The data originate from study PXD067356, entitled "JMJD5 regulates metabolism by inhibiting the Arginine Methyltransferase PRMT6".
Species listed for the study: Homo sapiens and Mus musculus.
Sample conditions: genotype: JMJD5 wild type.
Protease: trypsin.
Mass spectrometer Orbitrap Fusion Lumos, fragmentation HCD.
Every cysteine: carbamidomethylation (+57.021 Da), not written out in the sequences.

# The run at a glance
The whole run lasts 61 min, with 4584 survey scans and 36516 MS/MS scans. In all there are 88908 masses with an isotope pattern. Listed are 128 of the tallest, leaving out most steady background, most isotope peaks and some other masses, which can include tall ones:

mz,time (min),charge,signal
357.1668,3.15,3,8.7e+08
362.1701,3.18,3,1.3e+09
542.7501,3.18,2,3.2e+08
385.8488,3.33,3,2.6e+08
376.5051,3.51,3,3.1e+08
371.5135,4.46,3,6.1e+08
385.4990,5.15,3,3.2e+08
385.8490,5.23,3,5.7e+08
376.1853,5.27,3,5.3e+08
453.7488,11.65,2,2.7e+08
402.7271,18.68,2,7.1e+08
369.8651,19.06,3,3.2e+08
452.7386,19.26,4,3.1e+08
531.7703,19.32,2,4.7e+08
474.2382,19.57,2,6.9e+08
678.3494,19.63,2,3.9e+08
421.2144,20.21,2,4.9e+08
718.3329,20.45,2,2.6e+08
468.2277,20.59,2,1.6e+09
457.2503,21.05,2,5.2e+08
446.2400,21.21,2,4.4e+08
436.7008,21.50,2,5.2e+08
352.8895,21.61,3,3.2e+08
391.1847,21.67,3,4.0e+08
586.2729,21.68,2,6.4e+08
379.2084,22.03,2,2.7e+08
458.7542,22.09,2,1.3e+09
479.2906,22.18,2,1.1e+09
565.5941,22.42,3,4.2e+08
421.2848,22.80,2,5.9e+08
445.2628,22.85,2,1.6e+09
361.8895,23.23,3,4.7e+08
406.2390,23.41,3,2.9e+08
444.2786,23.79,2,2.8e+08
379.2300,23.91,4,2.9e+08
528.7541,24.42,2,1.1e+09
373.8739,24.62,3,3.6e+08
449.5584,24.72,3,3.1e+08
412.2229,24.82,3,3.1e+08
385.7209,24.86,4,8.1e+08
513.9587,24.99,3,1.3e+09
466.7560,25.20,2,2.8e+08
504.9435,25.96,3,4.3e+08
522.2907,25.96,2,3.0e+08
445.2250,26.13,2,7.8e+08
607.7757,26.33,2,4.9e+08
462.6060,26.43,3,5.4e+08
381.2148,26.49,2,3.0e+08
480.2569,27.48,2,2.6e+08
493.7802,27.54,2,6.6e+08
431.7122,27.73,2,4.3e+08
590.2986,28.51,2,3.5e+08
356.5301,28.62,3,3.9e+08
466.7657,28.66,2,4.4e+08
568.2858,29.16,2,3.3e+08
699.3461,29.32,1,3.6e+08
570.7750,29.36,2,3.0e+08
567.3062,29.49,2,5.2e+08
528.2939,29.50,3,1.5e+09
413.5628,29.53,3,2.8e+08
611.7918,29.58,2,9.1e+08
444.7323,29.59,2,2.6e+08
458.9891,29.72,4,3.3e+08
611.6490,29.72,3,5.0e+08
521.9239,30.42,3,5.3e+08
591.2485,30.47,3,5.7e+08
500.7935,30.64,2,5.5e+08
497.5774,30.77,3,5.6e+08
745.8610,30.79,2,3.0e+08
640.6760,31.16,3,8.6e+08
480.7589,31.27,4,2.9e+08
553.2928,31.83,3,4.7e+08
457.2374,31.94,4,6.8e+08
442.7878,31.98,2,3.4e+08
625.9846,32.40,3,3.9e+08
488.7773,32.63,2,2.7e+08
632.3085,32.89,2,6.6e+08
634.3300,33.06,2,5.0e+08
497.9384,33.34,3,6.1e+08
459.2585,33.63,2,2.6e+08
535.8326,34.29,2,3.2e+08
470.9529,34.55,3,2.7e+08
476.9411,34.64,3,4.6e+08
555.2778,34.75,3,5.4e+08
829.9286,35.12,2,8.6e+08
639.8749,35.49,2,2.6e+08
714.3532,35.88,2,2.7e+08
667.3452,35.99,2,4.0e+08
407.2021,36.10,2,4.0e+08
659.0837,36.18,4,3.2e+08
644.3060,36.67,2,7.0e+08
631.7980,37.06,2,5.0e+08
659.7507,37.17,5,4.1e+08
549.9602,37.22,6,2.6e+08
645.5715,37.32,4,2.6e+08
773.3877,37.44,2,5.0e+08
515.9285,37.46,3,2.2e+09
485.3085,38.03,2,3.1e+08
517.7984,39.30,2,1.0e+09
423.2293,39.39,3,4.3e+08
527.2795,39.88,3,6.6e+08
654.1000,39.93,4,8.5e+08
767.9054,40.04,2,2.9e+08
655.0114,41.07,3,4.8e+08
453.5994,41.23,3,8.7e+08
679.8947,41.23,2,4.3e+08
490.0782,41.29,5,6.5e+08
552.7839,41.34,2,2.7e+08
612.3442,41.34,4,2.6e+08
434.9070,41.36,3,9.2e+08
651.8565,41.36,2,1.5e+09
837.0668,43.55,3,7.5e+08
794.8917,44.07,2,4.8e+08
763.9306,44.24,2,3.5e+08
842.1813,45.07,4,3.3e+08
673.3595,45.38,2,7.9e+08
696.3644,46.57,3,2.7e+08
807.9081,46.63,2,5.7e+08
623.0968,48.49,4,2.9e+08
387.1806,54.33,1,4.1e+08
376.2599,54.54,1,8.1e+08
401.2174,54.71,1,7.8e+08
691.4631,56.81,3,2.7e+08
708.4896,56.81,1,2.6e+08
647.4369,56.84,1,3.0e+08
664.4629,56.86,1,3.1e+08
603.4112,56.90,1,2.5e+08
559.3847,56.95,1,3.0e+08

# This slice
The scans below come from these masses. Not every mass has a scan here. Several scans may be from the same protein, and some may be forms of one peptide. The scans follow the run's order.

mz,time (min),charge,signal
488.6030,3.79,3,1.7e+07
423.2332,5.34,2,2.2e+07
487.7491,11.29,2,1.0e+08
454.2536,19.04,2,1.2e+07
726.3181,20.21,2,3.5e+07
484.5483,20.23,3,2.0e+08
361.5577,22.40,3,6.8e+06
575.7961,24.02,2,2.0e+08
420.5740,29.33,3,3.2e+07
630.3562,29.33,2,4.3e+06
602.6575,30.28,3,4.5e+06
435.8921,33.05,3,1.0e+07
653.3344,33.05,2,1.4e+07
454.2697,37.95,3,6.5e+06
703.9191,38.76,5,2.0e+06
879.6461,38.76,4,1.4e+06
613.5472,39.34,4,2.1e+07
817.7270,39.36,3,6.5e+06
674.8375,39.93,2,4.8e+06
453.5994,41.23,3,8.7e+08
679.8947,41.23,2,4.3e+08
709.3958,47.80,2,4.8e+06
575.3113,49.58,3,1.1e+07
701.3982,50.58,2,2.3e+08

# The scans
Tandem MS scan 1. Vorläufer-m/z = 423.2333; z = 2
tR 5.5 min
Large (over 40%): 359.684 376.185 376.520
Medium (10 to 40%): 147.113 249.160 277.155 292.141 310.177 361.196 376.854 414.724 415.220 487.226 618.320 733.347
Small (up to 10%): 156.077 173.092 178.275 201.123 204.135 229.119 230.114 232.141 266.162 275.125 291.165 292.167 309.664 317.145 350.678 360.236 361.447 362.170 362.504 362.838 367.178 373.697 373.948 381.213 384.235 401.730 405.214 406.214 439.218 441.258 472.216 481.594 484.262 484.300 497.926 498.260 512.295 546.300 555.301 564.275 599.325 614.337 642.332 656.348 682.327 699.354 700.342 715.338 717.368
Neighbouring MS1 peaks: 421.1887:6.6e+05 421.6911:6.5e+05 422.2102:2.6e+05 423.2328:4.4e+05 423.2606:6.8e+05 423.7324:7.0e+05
Shortlist: none found

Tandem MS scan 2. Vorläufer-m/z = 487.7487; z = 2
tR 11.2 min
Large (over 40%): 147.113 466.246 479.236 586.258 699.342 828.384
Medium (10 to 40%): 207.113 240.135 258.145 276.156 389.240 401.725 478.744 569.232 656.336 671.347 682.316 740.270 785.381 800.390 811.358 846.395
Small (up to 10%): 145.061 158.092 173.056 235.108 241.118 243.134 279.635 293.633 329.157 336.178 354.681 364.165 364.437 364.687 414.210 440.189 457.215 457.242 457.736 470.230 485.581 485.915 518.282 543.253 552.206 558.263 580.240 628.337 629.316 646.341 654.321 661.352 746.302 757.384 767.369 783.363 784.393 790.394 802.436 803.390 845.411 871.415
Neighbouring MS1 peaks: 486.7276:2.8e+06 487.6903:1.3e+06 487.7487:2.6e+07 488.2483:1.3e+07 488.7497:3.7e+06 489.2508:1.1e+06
Shortlist:
* (+43.01)-ERQEIEK: 0.80
* other: 0.20
Marked peaks:
- a1+, 145.061
- y1+, 147.113
- b1+, 173.056
- EI internal, 243.134
- y2-H2O+, 258.145
- y2+, 276.156
- b4++, 293.633
- b2+, 329.157
- y3+, 389.240
- y6++, 401.725
- RQE internal, 414.210
- b3-NH3+, 440.189
- b3+, 457.215
- prec-H2O++, 478.744
- prec-NH3++, 479.236
- y4+, 518.282
- a4+, 558.263
- b4-NH3+, 569.232
- b4+, 586.258
- y5-NH3+, 629.316
- y5+, 646.341
- a5+, 671.347
- b5-NH3+, 682.316
- b5+, 699.342
- a6+, 800.390
- y6+, 802.436
- b6-NH3+, 811.358
- b6+, 828.384

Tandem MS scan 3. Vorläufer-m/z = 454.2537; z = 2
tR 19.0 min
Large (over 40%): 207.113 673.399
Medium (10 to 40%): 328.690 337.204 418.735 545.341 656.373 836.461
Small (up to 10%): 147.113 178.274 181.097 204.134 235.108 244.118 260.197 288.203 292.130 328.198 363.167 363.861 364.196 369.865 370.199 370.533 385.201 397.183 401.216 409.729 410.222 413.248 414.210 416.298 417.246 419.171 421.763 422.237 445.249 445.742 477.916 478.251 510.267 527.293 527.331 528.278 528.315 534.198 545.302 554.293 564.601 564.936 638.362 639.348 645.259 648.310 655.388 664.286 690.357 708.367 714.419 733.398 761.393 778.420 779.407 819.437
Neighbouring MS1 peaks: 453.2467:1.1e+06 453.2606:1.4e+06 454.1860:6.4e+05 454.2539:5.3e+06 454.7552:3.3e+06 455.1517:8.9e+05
Shortlist:
* AYQERLK: 0.99
Marked peaks:
- y1+, 147.113
- a2+, 207.113
- b2+, 235.108
- y2+, 260.197
- YQ internal, 292.130
- y5-H2O++, 328.198
- y5-NH3++, 328.690
- y5++, 337.204
- b3+, 363.167
- y6-H2O++, 409.729
- y6-NH3++, 410.222
- QER internal, 414.210
- y3+, 416.298
- y6++, 418.735
- prec-H2O++, 445.249
- prec-NH3++, 445.742
- QERL internal, 527.293
- y4-H2O+, 527.331
- y4-NH3+, 528.315
- y4+, 545.341
- b5+, 648.310
- y5-H2O+, 655.388
- y5-NH3+, 656.373
- y5+, 673.399
- a6+, 733.398
- b6+, 761.393
- y6-NH3+, 819.437
- y6+, 836.461

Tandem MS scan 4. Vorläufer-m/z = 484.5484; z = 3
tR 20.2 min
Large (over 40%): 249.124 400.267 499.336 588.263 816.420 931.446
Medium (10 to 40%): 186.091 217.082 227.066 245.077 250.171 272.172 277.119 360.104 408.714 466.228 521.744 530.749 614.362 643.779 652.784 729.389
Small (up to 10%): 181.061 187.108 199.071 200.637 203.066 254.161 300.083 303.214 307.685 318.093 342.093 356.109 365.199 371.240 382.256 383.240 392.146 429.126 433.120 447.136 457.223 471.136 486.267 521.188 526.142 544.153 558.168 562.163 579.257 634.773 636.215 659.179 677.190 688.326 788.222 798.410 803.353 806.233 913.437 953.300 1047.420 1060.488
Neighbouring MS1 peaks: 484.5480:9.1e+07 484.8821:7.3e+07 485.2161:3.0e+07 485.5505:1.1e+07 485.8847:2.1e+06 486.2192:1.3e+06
Shortlist:
* FEDEDSDDVPRK: 0.99
Marked peaks:
- y3++, 200.637
- DS internal, 203.066
- ED-CO internal, 217.082
- ED-H2O internal, 227.066
- ED internal, 245.077
- a2+, 249.124
- y4++, 250.171
- PR internal, 254.161
- b2+, 277.119
- DSD-H2O internal, 300.083
- y2+, 303.214
- y5++, 307.685
- DSD internal, 318.093
- DED-H2O internal, 342.093
- DED internal, 360.104
- y6++, 365.199
- y3-H2O+, 382.256
- y3-NH3+, 383.240
- b3+, 392.146
- y3+, 400.267
- y7++, 408.714
- DSDD internal, 433.120
- DEDS internal, 447.136
- y8-H2O++, 457.223
- y8++, 466.228
- y4+, 499.336
- b4+, 521.188
- y9-H2O++, 521.744
- y9++, 530.749
- y10-H2O++, 579.257
- y10++, 588.263
- y5+, 614.362
- b5+, 636.215
- y11-H2O++, 643.779
- y11++, 652.784
- y6+, 729.389
- y7-H2O+, 798.410
- y7+, 816.420
- y8-H2O+, 913.437
- y8+, 931.446
- b8+, 953.300
- y9+, 1060.488

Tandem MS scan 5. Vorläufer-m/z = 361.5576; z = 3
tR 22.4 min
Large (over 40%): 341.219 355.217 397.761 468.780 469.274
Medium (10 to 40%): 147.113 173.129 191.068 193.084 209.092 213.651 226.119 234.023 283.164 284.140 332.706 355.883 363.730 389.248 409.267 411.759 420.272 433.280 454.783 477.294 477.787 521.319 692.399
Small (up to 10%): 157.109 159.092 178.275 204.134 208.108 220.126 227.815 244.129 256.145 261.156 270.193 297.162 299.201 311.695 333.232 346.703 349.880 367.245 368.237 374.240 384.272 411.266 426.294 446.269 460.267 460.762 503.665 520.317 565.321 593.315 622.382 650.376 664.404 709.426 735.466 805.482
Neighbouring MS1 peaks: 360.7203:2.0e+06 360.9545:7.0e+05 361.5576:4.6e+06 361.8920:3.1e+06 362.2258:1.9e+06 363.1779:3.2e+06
Shortlist:
* RIRPWINK: 0.99
Marked peaks:
- y1+, 147.113
- immonium W, 159.092
- b3++, 213.651
- y2-NH3+, 244.129
- y2+, 261.156
- b2+, 270.193
- b5-NH3++, 346.703
- b5++, 355.217
- prec-NH3+++, 355.883
- IRP internal, 367.245
- y3+, 374.240
- b3-NH3+, 409.267
- b6++, 411.759
- b3+, 426.294
- b7-NH3++, 460.267
- b7++, 468.780
- b5-NH3+, 692.399
- b5+, 709.426
- b6-NH3+, 805.482

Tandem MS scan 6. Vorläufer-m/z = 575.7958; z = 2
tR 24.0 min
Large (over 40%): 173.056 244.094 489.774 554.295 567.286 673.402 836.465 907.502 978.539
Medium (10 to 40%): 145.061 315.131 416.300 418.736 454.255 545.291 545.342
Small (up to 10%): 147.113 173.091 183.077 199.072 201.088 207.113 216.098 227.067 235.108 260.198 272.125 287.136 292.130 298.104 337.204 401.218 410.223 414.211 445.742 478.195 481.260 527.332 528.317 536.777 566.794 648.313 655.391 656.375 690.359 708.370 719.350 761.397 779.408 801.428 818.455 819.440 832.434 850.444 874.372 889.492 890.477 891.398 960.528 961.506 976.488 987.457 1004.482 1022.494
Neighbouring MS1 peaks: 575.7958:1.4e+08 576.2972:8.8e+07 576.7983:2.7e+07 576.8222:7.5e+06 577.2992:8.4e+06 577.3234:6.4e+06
Against scan 3, this peptide measures about 243.08 Da heavier. Recurring here: that scan's y1+, y2+, y3+, y4+, y5+, y5++, y6+ and y6++. Shifted by that mass: scan 3's b2+ to 478.195 (b4+ here), b5+ to 891.398 (b7+ here), b6+ to 1004.482 (b8+ here).
Shortlist:
* (+43.01)-EAAYQERLK: 0.90
Marked peaks:
- a1+, 145.061
- y1+, 147.113
- b1+, 173.056
- AY-CO internal, 207.113
- a2+, 216.098
- AY internal, 235.108
- b2+, 244.094
- y2+, 260.198
- a3+, 287.136
- YQ internal, 292.130
- b3+, 315.131
- y5++, 337.204
- y6-NH3++, 410.223
- QER internal, 414.211
- y3+, 416.300
- y6++, 418.736
- y7-NH3++, 445.742
- y7++, 454.255
- b4+, 478.195
- y8-NH3++, 481.260
- y8++, 489.774
- y4-H2O+, 527.332
- y4-NH3+, 528.317
- y4+, 545.342
- prec-H2O++, 566.794
- prec-NH3++, 567.286
- y5-H2O+, 655.391
- y5-NH3+, 656.375
- y5+, 673.402
- y6-H2O+, 818.455
- y6-NH3+, 819.440
- y6+, 836.465
- b7-NH3+, 874.372
- y7-H2O+, 889.492
- y7-NH3+, 890.477
- b7+, 891.398
- y7+, 907.502
- y8-H2O+, 960.528
- y8-NH3+, 961.506
- a8+, 976.488
- y8+, 978.539
- b8-NH3+, 987.457
- b8+, 1004.482

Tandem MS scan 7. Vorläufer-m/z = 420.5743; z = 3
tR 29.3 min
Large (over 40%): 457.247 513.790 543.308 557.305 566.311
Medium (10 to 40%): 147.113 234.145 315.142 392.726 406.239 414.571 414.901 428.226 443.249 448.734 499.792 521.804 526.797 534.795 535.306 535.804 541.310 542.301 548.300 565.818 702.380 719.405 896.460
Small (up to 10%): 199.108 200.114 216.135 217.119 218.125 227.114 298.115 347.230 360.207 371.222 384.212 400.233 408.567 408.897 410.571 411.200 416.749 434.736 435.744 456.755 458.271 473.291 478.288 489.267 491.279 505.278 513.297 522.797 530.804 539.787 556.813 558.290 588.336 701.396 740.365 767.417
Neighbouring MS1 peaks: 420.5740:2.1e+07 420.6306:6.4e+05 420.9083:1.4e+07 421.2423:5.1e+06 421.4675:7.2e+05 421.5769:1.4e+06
Shortlist:
* (+43.01)-RDLISREISK: 0.85
* other: 0.15
Marked peaks:
- y1+, 147.113
- b1+, 200.114
- y2-H2O+, 216.135
- y2-NH3+, 217.119
- y2+, 234.145
- b2-NH3+, 298.115
- b2+, 315.142
- y3+, 347.230
- y6++, 360.207
- b6-NH3++, 384.212
- b6++, 392.726
- a3+, 400.233
- b3-NH3+, 411.200
- prec-H2O+++, 414.571
- prec-NH3+++, 414.901
- y7++, 416.749
- b3+, 428.226
- b7-NH3++, 448.734
- b7++, 457.247
- y8++, 473.291
- b8-NH3++, 505.278
- b8++, 513.790
- y9-H2O++, 521.804
- y9++, 530.804
- b4+, 541.310
- b9-H2O++, 548.300
- b9++, 557.305
- y6-H2O+, 701.396
- y6-NH3+, 702.380
- y6+, 719.405
- b6-NH3+, 767.417
- b7-NH3+, 896.460

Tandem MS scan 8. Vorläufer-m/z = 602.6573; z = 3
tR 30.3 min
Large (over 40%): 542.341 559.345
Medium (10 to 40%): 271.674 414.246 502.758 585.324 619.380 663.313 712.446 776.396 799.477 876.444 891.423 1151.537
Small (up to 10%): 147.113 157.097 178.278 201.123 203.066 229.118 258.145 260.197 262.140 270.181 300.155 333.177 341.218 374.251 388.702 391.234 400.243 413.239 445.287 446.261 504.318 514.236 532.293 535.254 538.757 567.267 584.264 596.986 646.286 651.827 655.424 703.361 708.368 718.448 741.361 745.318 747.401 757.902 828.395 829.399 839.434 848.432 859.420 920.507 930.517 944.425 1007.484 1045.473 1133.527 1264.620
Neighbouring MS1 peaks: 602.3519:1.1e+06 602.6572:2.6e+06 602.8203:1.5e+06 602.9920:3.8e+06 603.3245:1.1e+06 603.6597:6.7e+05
Shortlist:
* KYVLNEEMSGLPAARK: 0.99
Marked peaks:
- y1+, 147.113
- SGL internal, 258.145
- y5++, 271.674
- y3+, 374.251
- b3+, 391.234
- y8++, 400.243
- y4+, 445.287
- b4+, 504.318
- b9-H2O++, 538.757
- y5+, 542.341
- b10-H2O++, 567.267
- prec-NH3+++, 596.986
- y12++, 651.827
- y6+, 655.424
- y13++, 708.368
- y7+, 712.446
- b6+, 747.401
- y14++, 757.902
- y8+, 799.477
- y15++, 839.434
- b7-NH3+, 859.420
- b7+, 876.444
- y9+, 930.517
- b8+, 1007.484
- b10-H2O+, 1133.527
- b10+, 1151.537
- b11+, 1264.620

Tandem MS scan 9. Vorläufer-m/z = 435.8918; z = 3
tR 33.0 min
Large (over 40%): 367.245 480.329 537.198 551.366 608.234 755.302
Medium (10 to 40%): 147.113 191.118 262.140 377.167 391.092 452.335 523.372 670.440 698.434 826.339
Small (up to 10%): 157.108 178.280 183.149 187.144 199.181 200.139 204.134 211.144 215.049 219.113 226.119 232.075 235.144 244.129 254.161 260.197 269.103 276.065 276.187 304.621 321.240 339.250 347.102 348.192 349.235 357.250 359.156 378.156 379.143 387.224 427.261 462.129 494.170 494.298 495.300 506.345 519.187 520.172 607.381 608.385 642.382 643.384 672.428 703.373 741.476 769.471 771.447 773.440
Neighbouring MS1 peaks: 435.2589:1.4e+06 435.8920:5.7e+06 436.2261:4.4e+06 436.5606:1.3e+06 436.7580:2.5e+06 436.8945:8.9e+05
Shortlist:
* RPLLAFACDDK: 0.99
Marked peaks:
- y1+, 147.113
- PL-CO internal, 183.149
- AF-CO internal, 191.118
- PL internal, 211.144
- AF internal, 219.113
- AC internal, 232.075
- y2-H2O+, 244.129
- b2+, 254.161
- y2+, 262.140
- y4++, 269.103
- CD internal, 276.065
- b5++, 276.187
- y5++, 304.621
- a3+, 339.250
- ACD internal, 347.102
- b3-H2O+, 349.235
- y3-H2O+, 359.156
- b3+, 367.245
- y3+, 377.167
- y6++, 378.156
- FAC internal, 379.143
- CDD internal, 391.092
- a4+, 452.335
- ACDD internal, 462.129
- b4+, 480.329
- FACD internal, 494.170
- y4-H2O+, 519.187
- y4-NH3+, 520.172
- a5+, 523.372
- y4+, 537.198
- b5+, 551.366
- y5+, 608.234
- a6+, 670.440
- b6+, 698.434
- a7+, 741.476
- y6+, 755.302
- b7+, 769.471
- y7+, 826.339

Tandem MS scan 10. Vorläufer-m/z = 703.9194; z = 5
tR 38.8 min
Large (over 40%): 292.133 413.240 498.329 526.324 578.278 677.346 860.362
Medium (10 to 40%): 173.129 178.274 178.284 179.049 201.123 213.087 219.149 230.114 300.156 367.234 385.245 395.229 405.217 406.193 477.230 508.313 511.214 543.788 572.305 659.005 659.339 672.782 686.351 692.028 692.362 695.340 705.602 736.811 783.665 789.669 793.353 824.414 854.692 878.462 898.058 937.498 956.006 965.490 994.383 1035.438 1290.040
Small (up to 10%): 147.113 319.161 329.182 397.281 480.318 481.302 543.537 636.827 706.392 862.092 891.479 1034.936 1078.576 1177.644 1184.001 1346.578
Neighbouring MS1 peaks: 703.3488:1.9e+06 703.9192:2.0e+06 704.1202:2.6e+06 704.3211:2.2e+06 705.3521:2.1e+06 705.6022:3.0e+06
Shortlist:
* ENNYRGHGDSVDQLCWHPSNPDLFVTASGDK: 0.90
Marked peaks:
- y1+, 147.113
- y5-H2O++, 230.114
- y3+, 319.161
- y4+, 406.193
- y5+, 477.230
- PSNPD internal, 511.214
- PDLFV internal, 572.305
- y6+, 578.278
- y7-H2O+, 659.339
- b12++, 672.782
- y7+, 677.346
- b13++, 736.811
- b20+++, 789.669
- b14++, 793.353
- y8+, 824.414
- b22+++, 860.362
- b23+++, 898.058
- y9+, 937.498
- b17++, 1034.936
- b17++ isotope, 1035.438
- b20++, 1184.001
- b22++, 1290.040
- b23++, 1346.578

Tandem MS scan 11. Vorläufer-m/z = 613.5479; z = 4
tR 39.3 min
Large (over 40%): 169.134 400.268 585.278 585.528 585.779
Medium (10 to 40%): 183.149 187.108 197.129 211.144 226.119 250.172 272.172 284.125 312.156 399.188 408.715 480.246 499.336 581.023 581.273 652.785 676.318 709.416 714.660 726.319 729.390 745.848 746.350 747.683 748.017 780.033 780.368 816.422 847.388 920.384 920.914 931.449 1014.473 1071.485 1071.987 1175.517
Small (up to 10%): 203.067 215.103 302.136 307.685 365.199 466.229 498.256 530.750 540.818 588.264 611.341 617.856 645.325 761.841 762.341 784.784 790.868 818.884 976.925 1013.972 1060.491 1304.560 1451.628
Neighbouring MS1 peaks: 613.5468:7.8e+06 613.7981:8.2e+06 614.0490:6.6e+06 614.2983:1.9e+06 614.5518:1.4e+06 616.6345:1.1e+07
Relative to scan 4, this peptide measures about 999.54 Da heavier. The peaks in common include that scan's y7+, y7++, y8+, y8++, y9+, y9++, y10++ and y11++.
Shortlist:
* LPVDSVFNKFEDEDSDDVPRK: 0.99
Marked peaks:
- PV-CO internal, 169.134
- a2+, 183.149
- SV internal, 187.108
- PV internal, 197.129
- DS internal, 203.067
- b2+, 211.144
- VD internal, 215.103
- y4++, 250.172
- VDS-H2O internal, 284.125
- VDS internal, 302.136
- y5++, 307.685
- PVD internal, 312.156
- y6++, 365.199
- PVDS internal, 399.188
- y3+, 400.268
- y7++, 408.715
- y8++, 466.229
- PVDSV internal, 498.256
- y4+, 499.336
- y9++, 530.750
- y20++++, 585.278
- y20++++ isotope, 585.528
- y20++++ 2nd isotope, 585.779
- y10++, 588.264
- b6+, 611.341
- PVDSVF internal, 645.325
- y11++, 652.785
- y17+++, 676.318
- y18+++, 714.660
- y12++, 726.319
- y6+, 729.390
- y19+++, 747.683
- y19+++ isotope, 748.017
- y20+++, 780.033
- y20+++ isotope, 780.368
- y7+, 816.422
- y14++, 847.388
- y8+, 931.449
- b17++, 976.925
- y17++, 1013.972
- y17++ isotope, 1014.473
- y9+, 1060.491
- y18++, 1071.485
- y18++ isotope, 1071.987
- y10+, 1175.517
- y11+, 1304.560
- y12+, 1451.628

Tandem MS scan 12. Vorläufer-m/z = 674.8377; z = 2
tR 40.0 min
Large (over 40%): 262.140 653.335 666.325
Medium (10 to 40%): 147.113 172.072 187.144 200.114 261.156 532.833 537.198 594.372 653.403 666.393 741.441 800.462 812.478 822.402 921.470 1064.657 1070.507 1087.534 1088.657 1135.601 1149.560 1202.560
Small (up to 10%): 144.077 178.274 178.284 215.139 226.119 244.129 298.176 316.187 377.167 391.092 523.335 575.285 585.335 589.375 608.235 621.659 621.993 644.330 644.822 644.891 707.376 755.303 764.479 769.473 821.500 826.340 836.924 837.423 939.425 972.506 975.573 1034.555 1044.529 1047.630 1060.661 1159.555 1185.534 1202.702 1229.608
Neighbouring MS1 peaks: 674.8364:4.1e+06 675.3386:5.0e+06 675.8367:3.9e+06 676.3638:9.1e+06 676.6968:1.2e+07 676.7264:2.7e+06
Against scan 9, the neutral mass is about 43.01 Da heavier. Shared peaks include that scan's y1+, y2+, y3+, y4+, y5+, y6+ and y7+. Shifted by that mass: scan 9's b4+ to 523.335, b5+ to 594.372, b6+ to 741.441, b7+ to 812.478.
Shortlist:
* (+43.01)-RPLLAFACDDK: 0.90
Marked peaks:
- y1+, 147.113
- b1+, 200.114
- y2-H2O+, 244.129
- y2+, 262.140
- y3+, 377.167
- CDD internal, 391.092
- b4+, 523.335
- y4+, 537.198
- y10++, 575.285
- b5+, 594.372
- y5+, 608.235
- prec-NH3++, 666.325
- b6+, 741.441
- y6+, 755.303
- b7+, 812.478
- y7+, 826.340
- y8+, 939.425
- b8+, 972.506
- b9-NH3+, 1070.507
- b9+, 1087.534
- y10+, 1149.560
- b10-NH3+, 1185.534
- b10+, 1202.560

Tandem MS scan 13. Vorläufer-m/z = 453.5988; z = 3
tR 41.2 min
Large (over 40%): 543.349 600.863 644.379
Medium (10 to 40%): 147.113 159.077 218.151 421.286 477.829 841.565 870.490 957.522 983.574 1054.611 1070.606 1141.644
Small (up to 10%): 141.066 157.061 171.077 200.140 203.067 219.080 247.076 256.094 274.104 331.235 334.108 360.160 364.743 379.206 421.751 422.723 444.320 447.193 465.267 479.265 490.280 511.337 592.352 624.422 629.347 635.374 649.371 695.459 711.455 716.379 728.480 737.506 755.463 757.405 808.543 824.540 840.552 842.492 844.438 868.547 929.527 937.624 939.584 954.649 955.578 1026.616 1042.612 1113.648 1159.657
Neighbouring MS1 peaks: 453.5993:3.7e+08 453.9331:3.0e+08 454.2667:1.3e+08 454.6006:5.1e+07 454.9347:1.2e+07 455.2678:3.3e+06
Shortlist:
* ASDMLIRQLLAK: 0.99
Marked peaks:
- b2-H2O+, 141.066
- y1+, 147.113
- b2+, 159.077
- y2-H2O+, 200.140
- SD internal, 203.067
- y2+, 218.151
- DM-CO internal, 219.080
- DM internal, 247.076
- b3-H2O+, 256.094
- b3+, 274.104
- y3+, 331.235
- SDM internal, 334.108
- DML internal, 360.160
- y6++, 364.743
- y7++, 421.286
- y4+, 444.320
- SDML internal, 447.193
- y8++, 477.829
- LIRQ internal, 511.337
- y9++, 543.349
- y10-NH3++, 592.352
- y10++, 600.863
- y11-H2O++, 635.374
- y11++, 644.379
- y6-NH3+, 711.455
- y6+, 728.480
- y7-NH3+, 824.540
- y7+, 841.565
- y8-NH3+, 937.624
- y8+, 954.649
- a10+, 1113.648
- b10+, 1141.644

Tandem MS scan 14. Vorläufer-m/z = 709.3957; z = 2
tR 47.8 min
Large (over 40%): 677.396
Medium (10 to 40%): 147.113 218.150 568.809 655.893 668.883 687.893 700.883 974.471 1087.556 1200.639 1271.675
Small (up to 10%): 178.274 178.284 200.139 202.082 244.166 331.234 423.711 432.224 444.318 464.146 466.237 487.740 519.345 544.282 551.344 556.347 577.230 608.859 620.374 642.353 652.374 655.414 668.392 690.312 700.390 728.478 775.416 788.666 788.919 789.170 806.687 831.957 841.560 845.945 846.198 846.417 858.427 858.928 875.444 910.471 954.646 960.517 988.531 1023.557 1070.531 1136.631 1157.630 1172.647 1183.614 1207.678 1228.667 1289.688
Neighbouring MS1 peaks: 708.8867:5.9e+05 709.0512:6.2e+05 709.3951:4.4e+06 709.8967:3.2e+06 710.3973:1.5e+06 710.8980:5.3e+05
Compared with scan 13, this peptide measures about 59.00 Da heavier. The peaks in common include that scan's y1+, y2+, y3+, y4+, y6+, y7+ and y8+. Shifted by that mass: scan 13's b10+ to 1200.639.
Shortlist:
* (+43.01)-ASDM(+15.99)LIRQLLAK: 0.85
* other: 0.15
Marked peaks:
- y1+, 147.113
- y2-H2O+, 200.139
- b2+, 202.082
- y2+, 218.150
- y3+, 331.234
- b7++, 423.711
- y4+, 444.318
- b4+, 464.146
- b8++, 487.740
- y9-CH4SO++, 519.345
- b9++, 544.282
- y9++, 551.344
- b5+, 577.230
- y10++, 608.859
- y11-CH4SO++, 620.374
- y11++, 652.374
- prec-CH4SO++, 677.396
- b6+, 690.312
- prec-H2O++, 700.390
- prec-NH3++, 700.883
- y6+, 728.478
- y7+, 841.560
- b7+, 846.417
- b8-CH4SO+, 910.471
- y8+, 954.646
- b8+, 974.471
- b9-CH4SO+, 1023.557
- b9-NH3+, 1070.531
- b9+, 1087.556
- a10+, 1172.647
- b10-NH3+, 1183.614
- b10+, 1200.639
- b11-CH4SO+, 1207.678
- b11+, 1271.675

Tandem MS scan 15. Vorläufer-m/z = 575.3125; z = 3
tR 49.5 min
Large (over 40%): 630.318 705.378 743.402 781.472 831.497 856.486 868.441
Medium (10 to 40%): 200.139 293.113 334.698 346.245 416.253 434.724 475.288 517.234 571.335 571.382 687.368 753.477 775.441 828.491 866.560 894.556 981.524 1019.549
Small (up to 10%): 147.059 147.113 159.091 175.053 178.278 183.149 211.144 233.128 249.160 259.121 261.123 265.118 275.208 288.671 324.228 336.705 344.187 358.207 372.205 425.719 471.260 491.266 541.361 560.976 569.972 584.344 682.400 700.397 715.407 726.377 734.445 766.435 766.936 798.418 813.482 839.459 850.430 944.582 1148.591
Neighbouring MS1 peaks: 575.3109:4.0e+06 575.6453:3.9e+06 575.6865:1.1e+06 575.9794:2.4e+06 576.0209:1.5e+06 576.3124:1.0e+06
Shortlist:
* (+43.01)-MWRLLIYETEAKK: 0.90
Marked peaks:
- a1+, 147.059
- y1+, 147.113
- immonium W, 159.091
- b1+, 175.053
- AK internal, 200.139
- b3++, 259.121
- YE-CO internal, 265.118
- y2+, 275.208
- y5++, 288.671
- YE internal, 293.113
- y6-H2O++, 344.187
- y3+, 346.245
- b5++, 372.205
- y7-H2O++, 425.719
- y7++, 434.724
- y4+, 475.288
- y8++, 491.266
- b3+, 517.234
- b4+, 630.318
- y11++, 682.400
- y6-H2O+, 687.368
- y6+, 705.378
- a5+, 715.407
- b5-NH3+, 726.377
- b5+, 743.402
- y12-H2O++, 766.435
- y12-H2O++ isotope, 766.936
- y12++, 775.441
- a6+, 828.491
- b6-NH3+, 839.459
- y7-H2O+, 850.430
- b6+, 856.486
- y7+, 868.441
- y8+, 981.524
- b7+, 1019.549
- b8+, 1148.591

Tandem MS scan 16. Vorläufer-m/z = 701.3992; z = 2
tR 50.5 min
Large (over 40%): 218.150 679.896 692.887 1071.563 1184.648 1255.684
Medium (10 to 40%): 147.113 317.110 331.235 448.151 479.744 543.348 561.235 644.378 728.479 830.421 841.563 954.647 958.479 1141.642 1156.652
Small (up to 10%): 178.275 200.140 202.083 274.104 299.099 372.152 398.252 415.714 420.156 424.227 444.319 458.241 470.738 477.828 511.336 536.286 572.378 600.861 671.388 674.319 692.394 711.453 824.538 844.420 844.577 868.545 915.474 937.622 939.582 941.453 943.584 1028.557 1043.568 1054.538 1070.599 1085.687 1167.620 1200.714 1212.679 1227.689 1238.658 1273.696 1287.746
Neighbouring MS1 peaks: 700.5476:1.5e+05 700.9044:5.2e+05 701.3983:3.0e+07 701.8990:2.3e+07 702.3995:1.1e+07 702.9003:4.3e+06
Against scan 14, this peptide measures about 15.99 Da lighter. Shared peaks include scan 14's b2+, y1+, y2+, y3+, y4+, y6+, y7+ and y8+. Shifted by that mass, divided by the ion's charge: scan 14's b4+ to 448.151, b5+ to 561.235, b6+ to 674.319, b7+ to 830.421, b7++ to 415.714.
Shortlist:
* (+43.01)-ASDMLIRQLLAK: 0.90
Marked peaks:
- y1+, 147.113
- y2-H2O+, 200.140
- b2+, 202.083
- y2+, 218.150
- b3-H2O+, 299.099
- b3+, 317.110
- y3+, 331.235
- IRQ internal, 398.252
- b7++, 415.714
- a4+, 420.156
- y4+, 444.319
- b4+, 448.151
- b8-H2O++, 470.738
- y8++, 477.828
- b8++, 479.744
- LIRQ internal, 511.336
- b9++, 536.286
- y9++, 543.348
- b5+, 561.235
- y5+, 572.378
- y10++, 600.861
- y11++, 644.378
- b6+, 674.319
- prec-H2O++, 692.394
- prec-NH3++, 692.887
- y6-NH3+, 711.453
- y6+, 728.479
- y7-NH3+, 824.538
- b7+, 830.421
- y7+, 841.563
- y8-NH3+, 937.622
- b8-NH3+, 941.453
- y8+, 954.647
- b8+, 958.479
- a9+, 1043.568
- b9-NH3+, 1054.538
- b9+, 1071.563
- y9+, 1085.687
- a10+, 1156.652
- b10-NH3+, 1167.620
- b10+, 1184.648
- y10+, 1200.714
- a11+, 1227.689
- b11-NH3+, 1238.658
- b11+, 1255.684
- y11+, 1287.746

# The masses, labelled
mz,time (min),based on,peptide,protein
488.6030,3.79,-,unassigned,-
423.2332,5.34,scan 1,unassigned,-
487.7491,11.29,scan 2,(+43.01)-ERQEIEK (uncertain),"RBM25 (or a close relative), if the peptide is right"
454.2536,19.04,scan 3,AYQERLK,RBM25
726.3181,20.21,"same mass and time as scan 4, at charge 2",FEDEDSDDVPRK,RBM25
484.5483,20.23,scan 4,FEDEDSDDVPRK,RBM25
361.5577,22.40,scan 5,RIRPWINK,RBM25
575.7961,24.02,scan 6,(+43.01)-EAAYQERLK,RBM25
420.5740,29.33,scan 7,(+43.01)-RDLISREISK,RBM25
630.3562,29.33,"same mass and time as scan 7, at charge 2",(+43.01)-RDLISREISK,RBM25
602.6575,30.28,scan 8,KYVLNEEMSGLPAARK,FAR1
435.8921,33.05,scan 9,RPLLAFACDDK,THOC3
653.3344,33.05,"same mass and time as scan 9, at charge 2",RPLLAFACDDK,THOC3
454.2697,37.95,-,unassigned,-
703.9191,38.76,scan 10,ENNYRGHGDSVDQLCWHPSNPDLFVTASGDK,THOC3
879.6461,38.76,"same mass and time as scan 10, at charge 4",ENNYRGHGDSVDQLCWHPSNPDLFVTASGDK,THOC3
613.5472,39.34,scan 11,LPVDSVFNKFEDEDSDDVPRK,RBM25
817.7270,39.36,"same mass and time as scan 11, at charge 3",LPVDSVFNKFEDEDSDDVPRK,RBM25
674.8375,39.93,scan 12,(+43.01)-RPLLAFACDDK,THOC3
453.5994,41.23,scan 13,ASDMLIRQLLAK,RBM25
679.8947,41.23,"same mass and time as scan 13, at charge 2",ASDMLIRQLLAK,RBM25
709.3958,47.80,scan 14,(+43.01)-ASDM(+15.99)LIRQLLAK,RBM25
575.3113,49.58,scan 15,(+43.01)-MWRLLIYETEAKK,RBM25
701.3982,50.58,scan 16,(+43.01)-ASDMLIRQLLAK,RBM25

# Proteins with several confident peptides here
- Scans 3, 4, 5, 6, 7, 11, 13, 14, 15 and 16: 8 peptides of RNA-binding protein 25 (RBM25, P49756). These scans cover residues 98-109, 274-283, 454-462, 689-709, 770-777 and 826-838 of its 843 residues. Scan 2 may belong here too.
- Scans 9, 10 and 12: 2 peptides of THO complex subunit 3 (THOC3, Q96J01). These scans cover residues 92-122 and 319-329 of its 351 residues.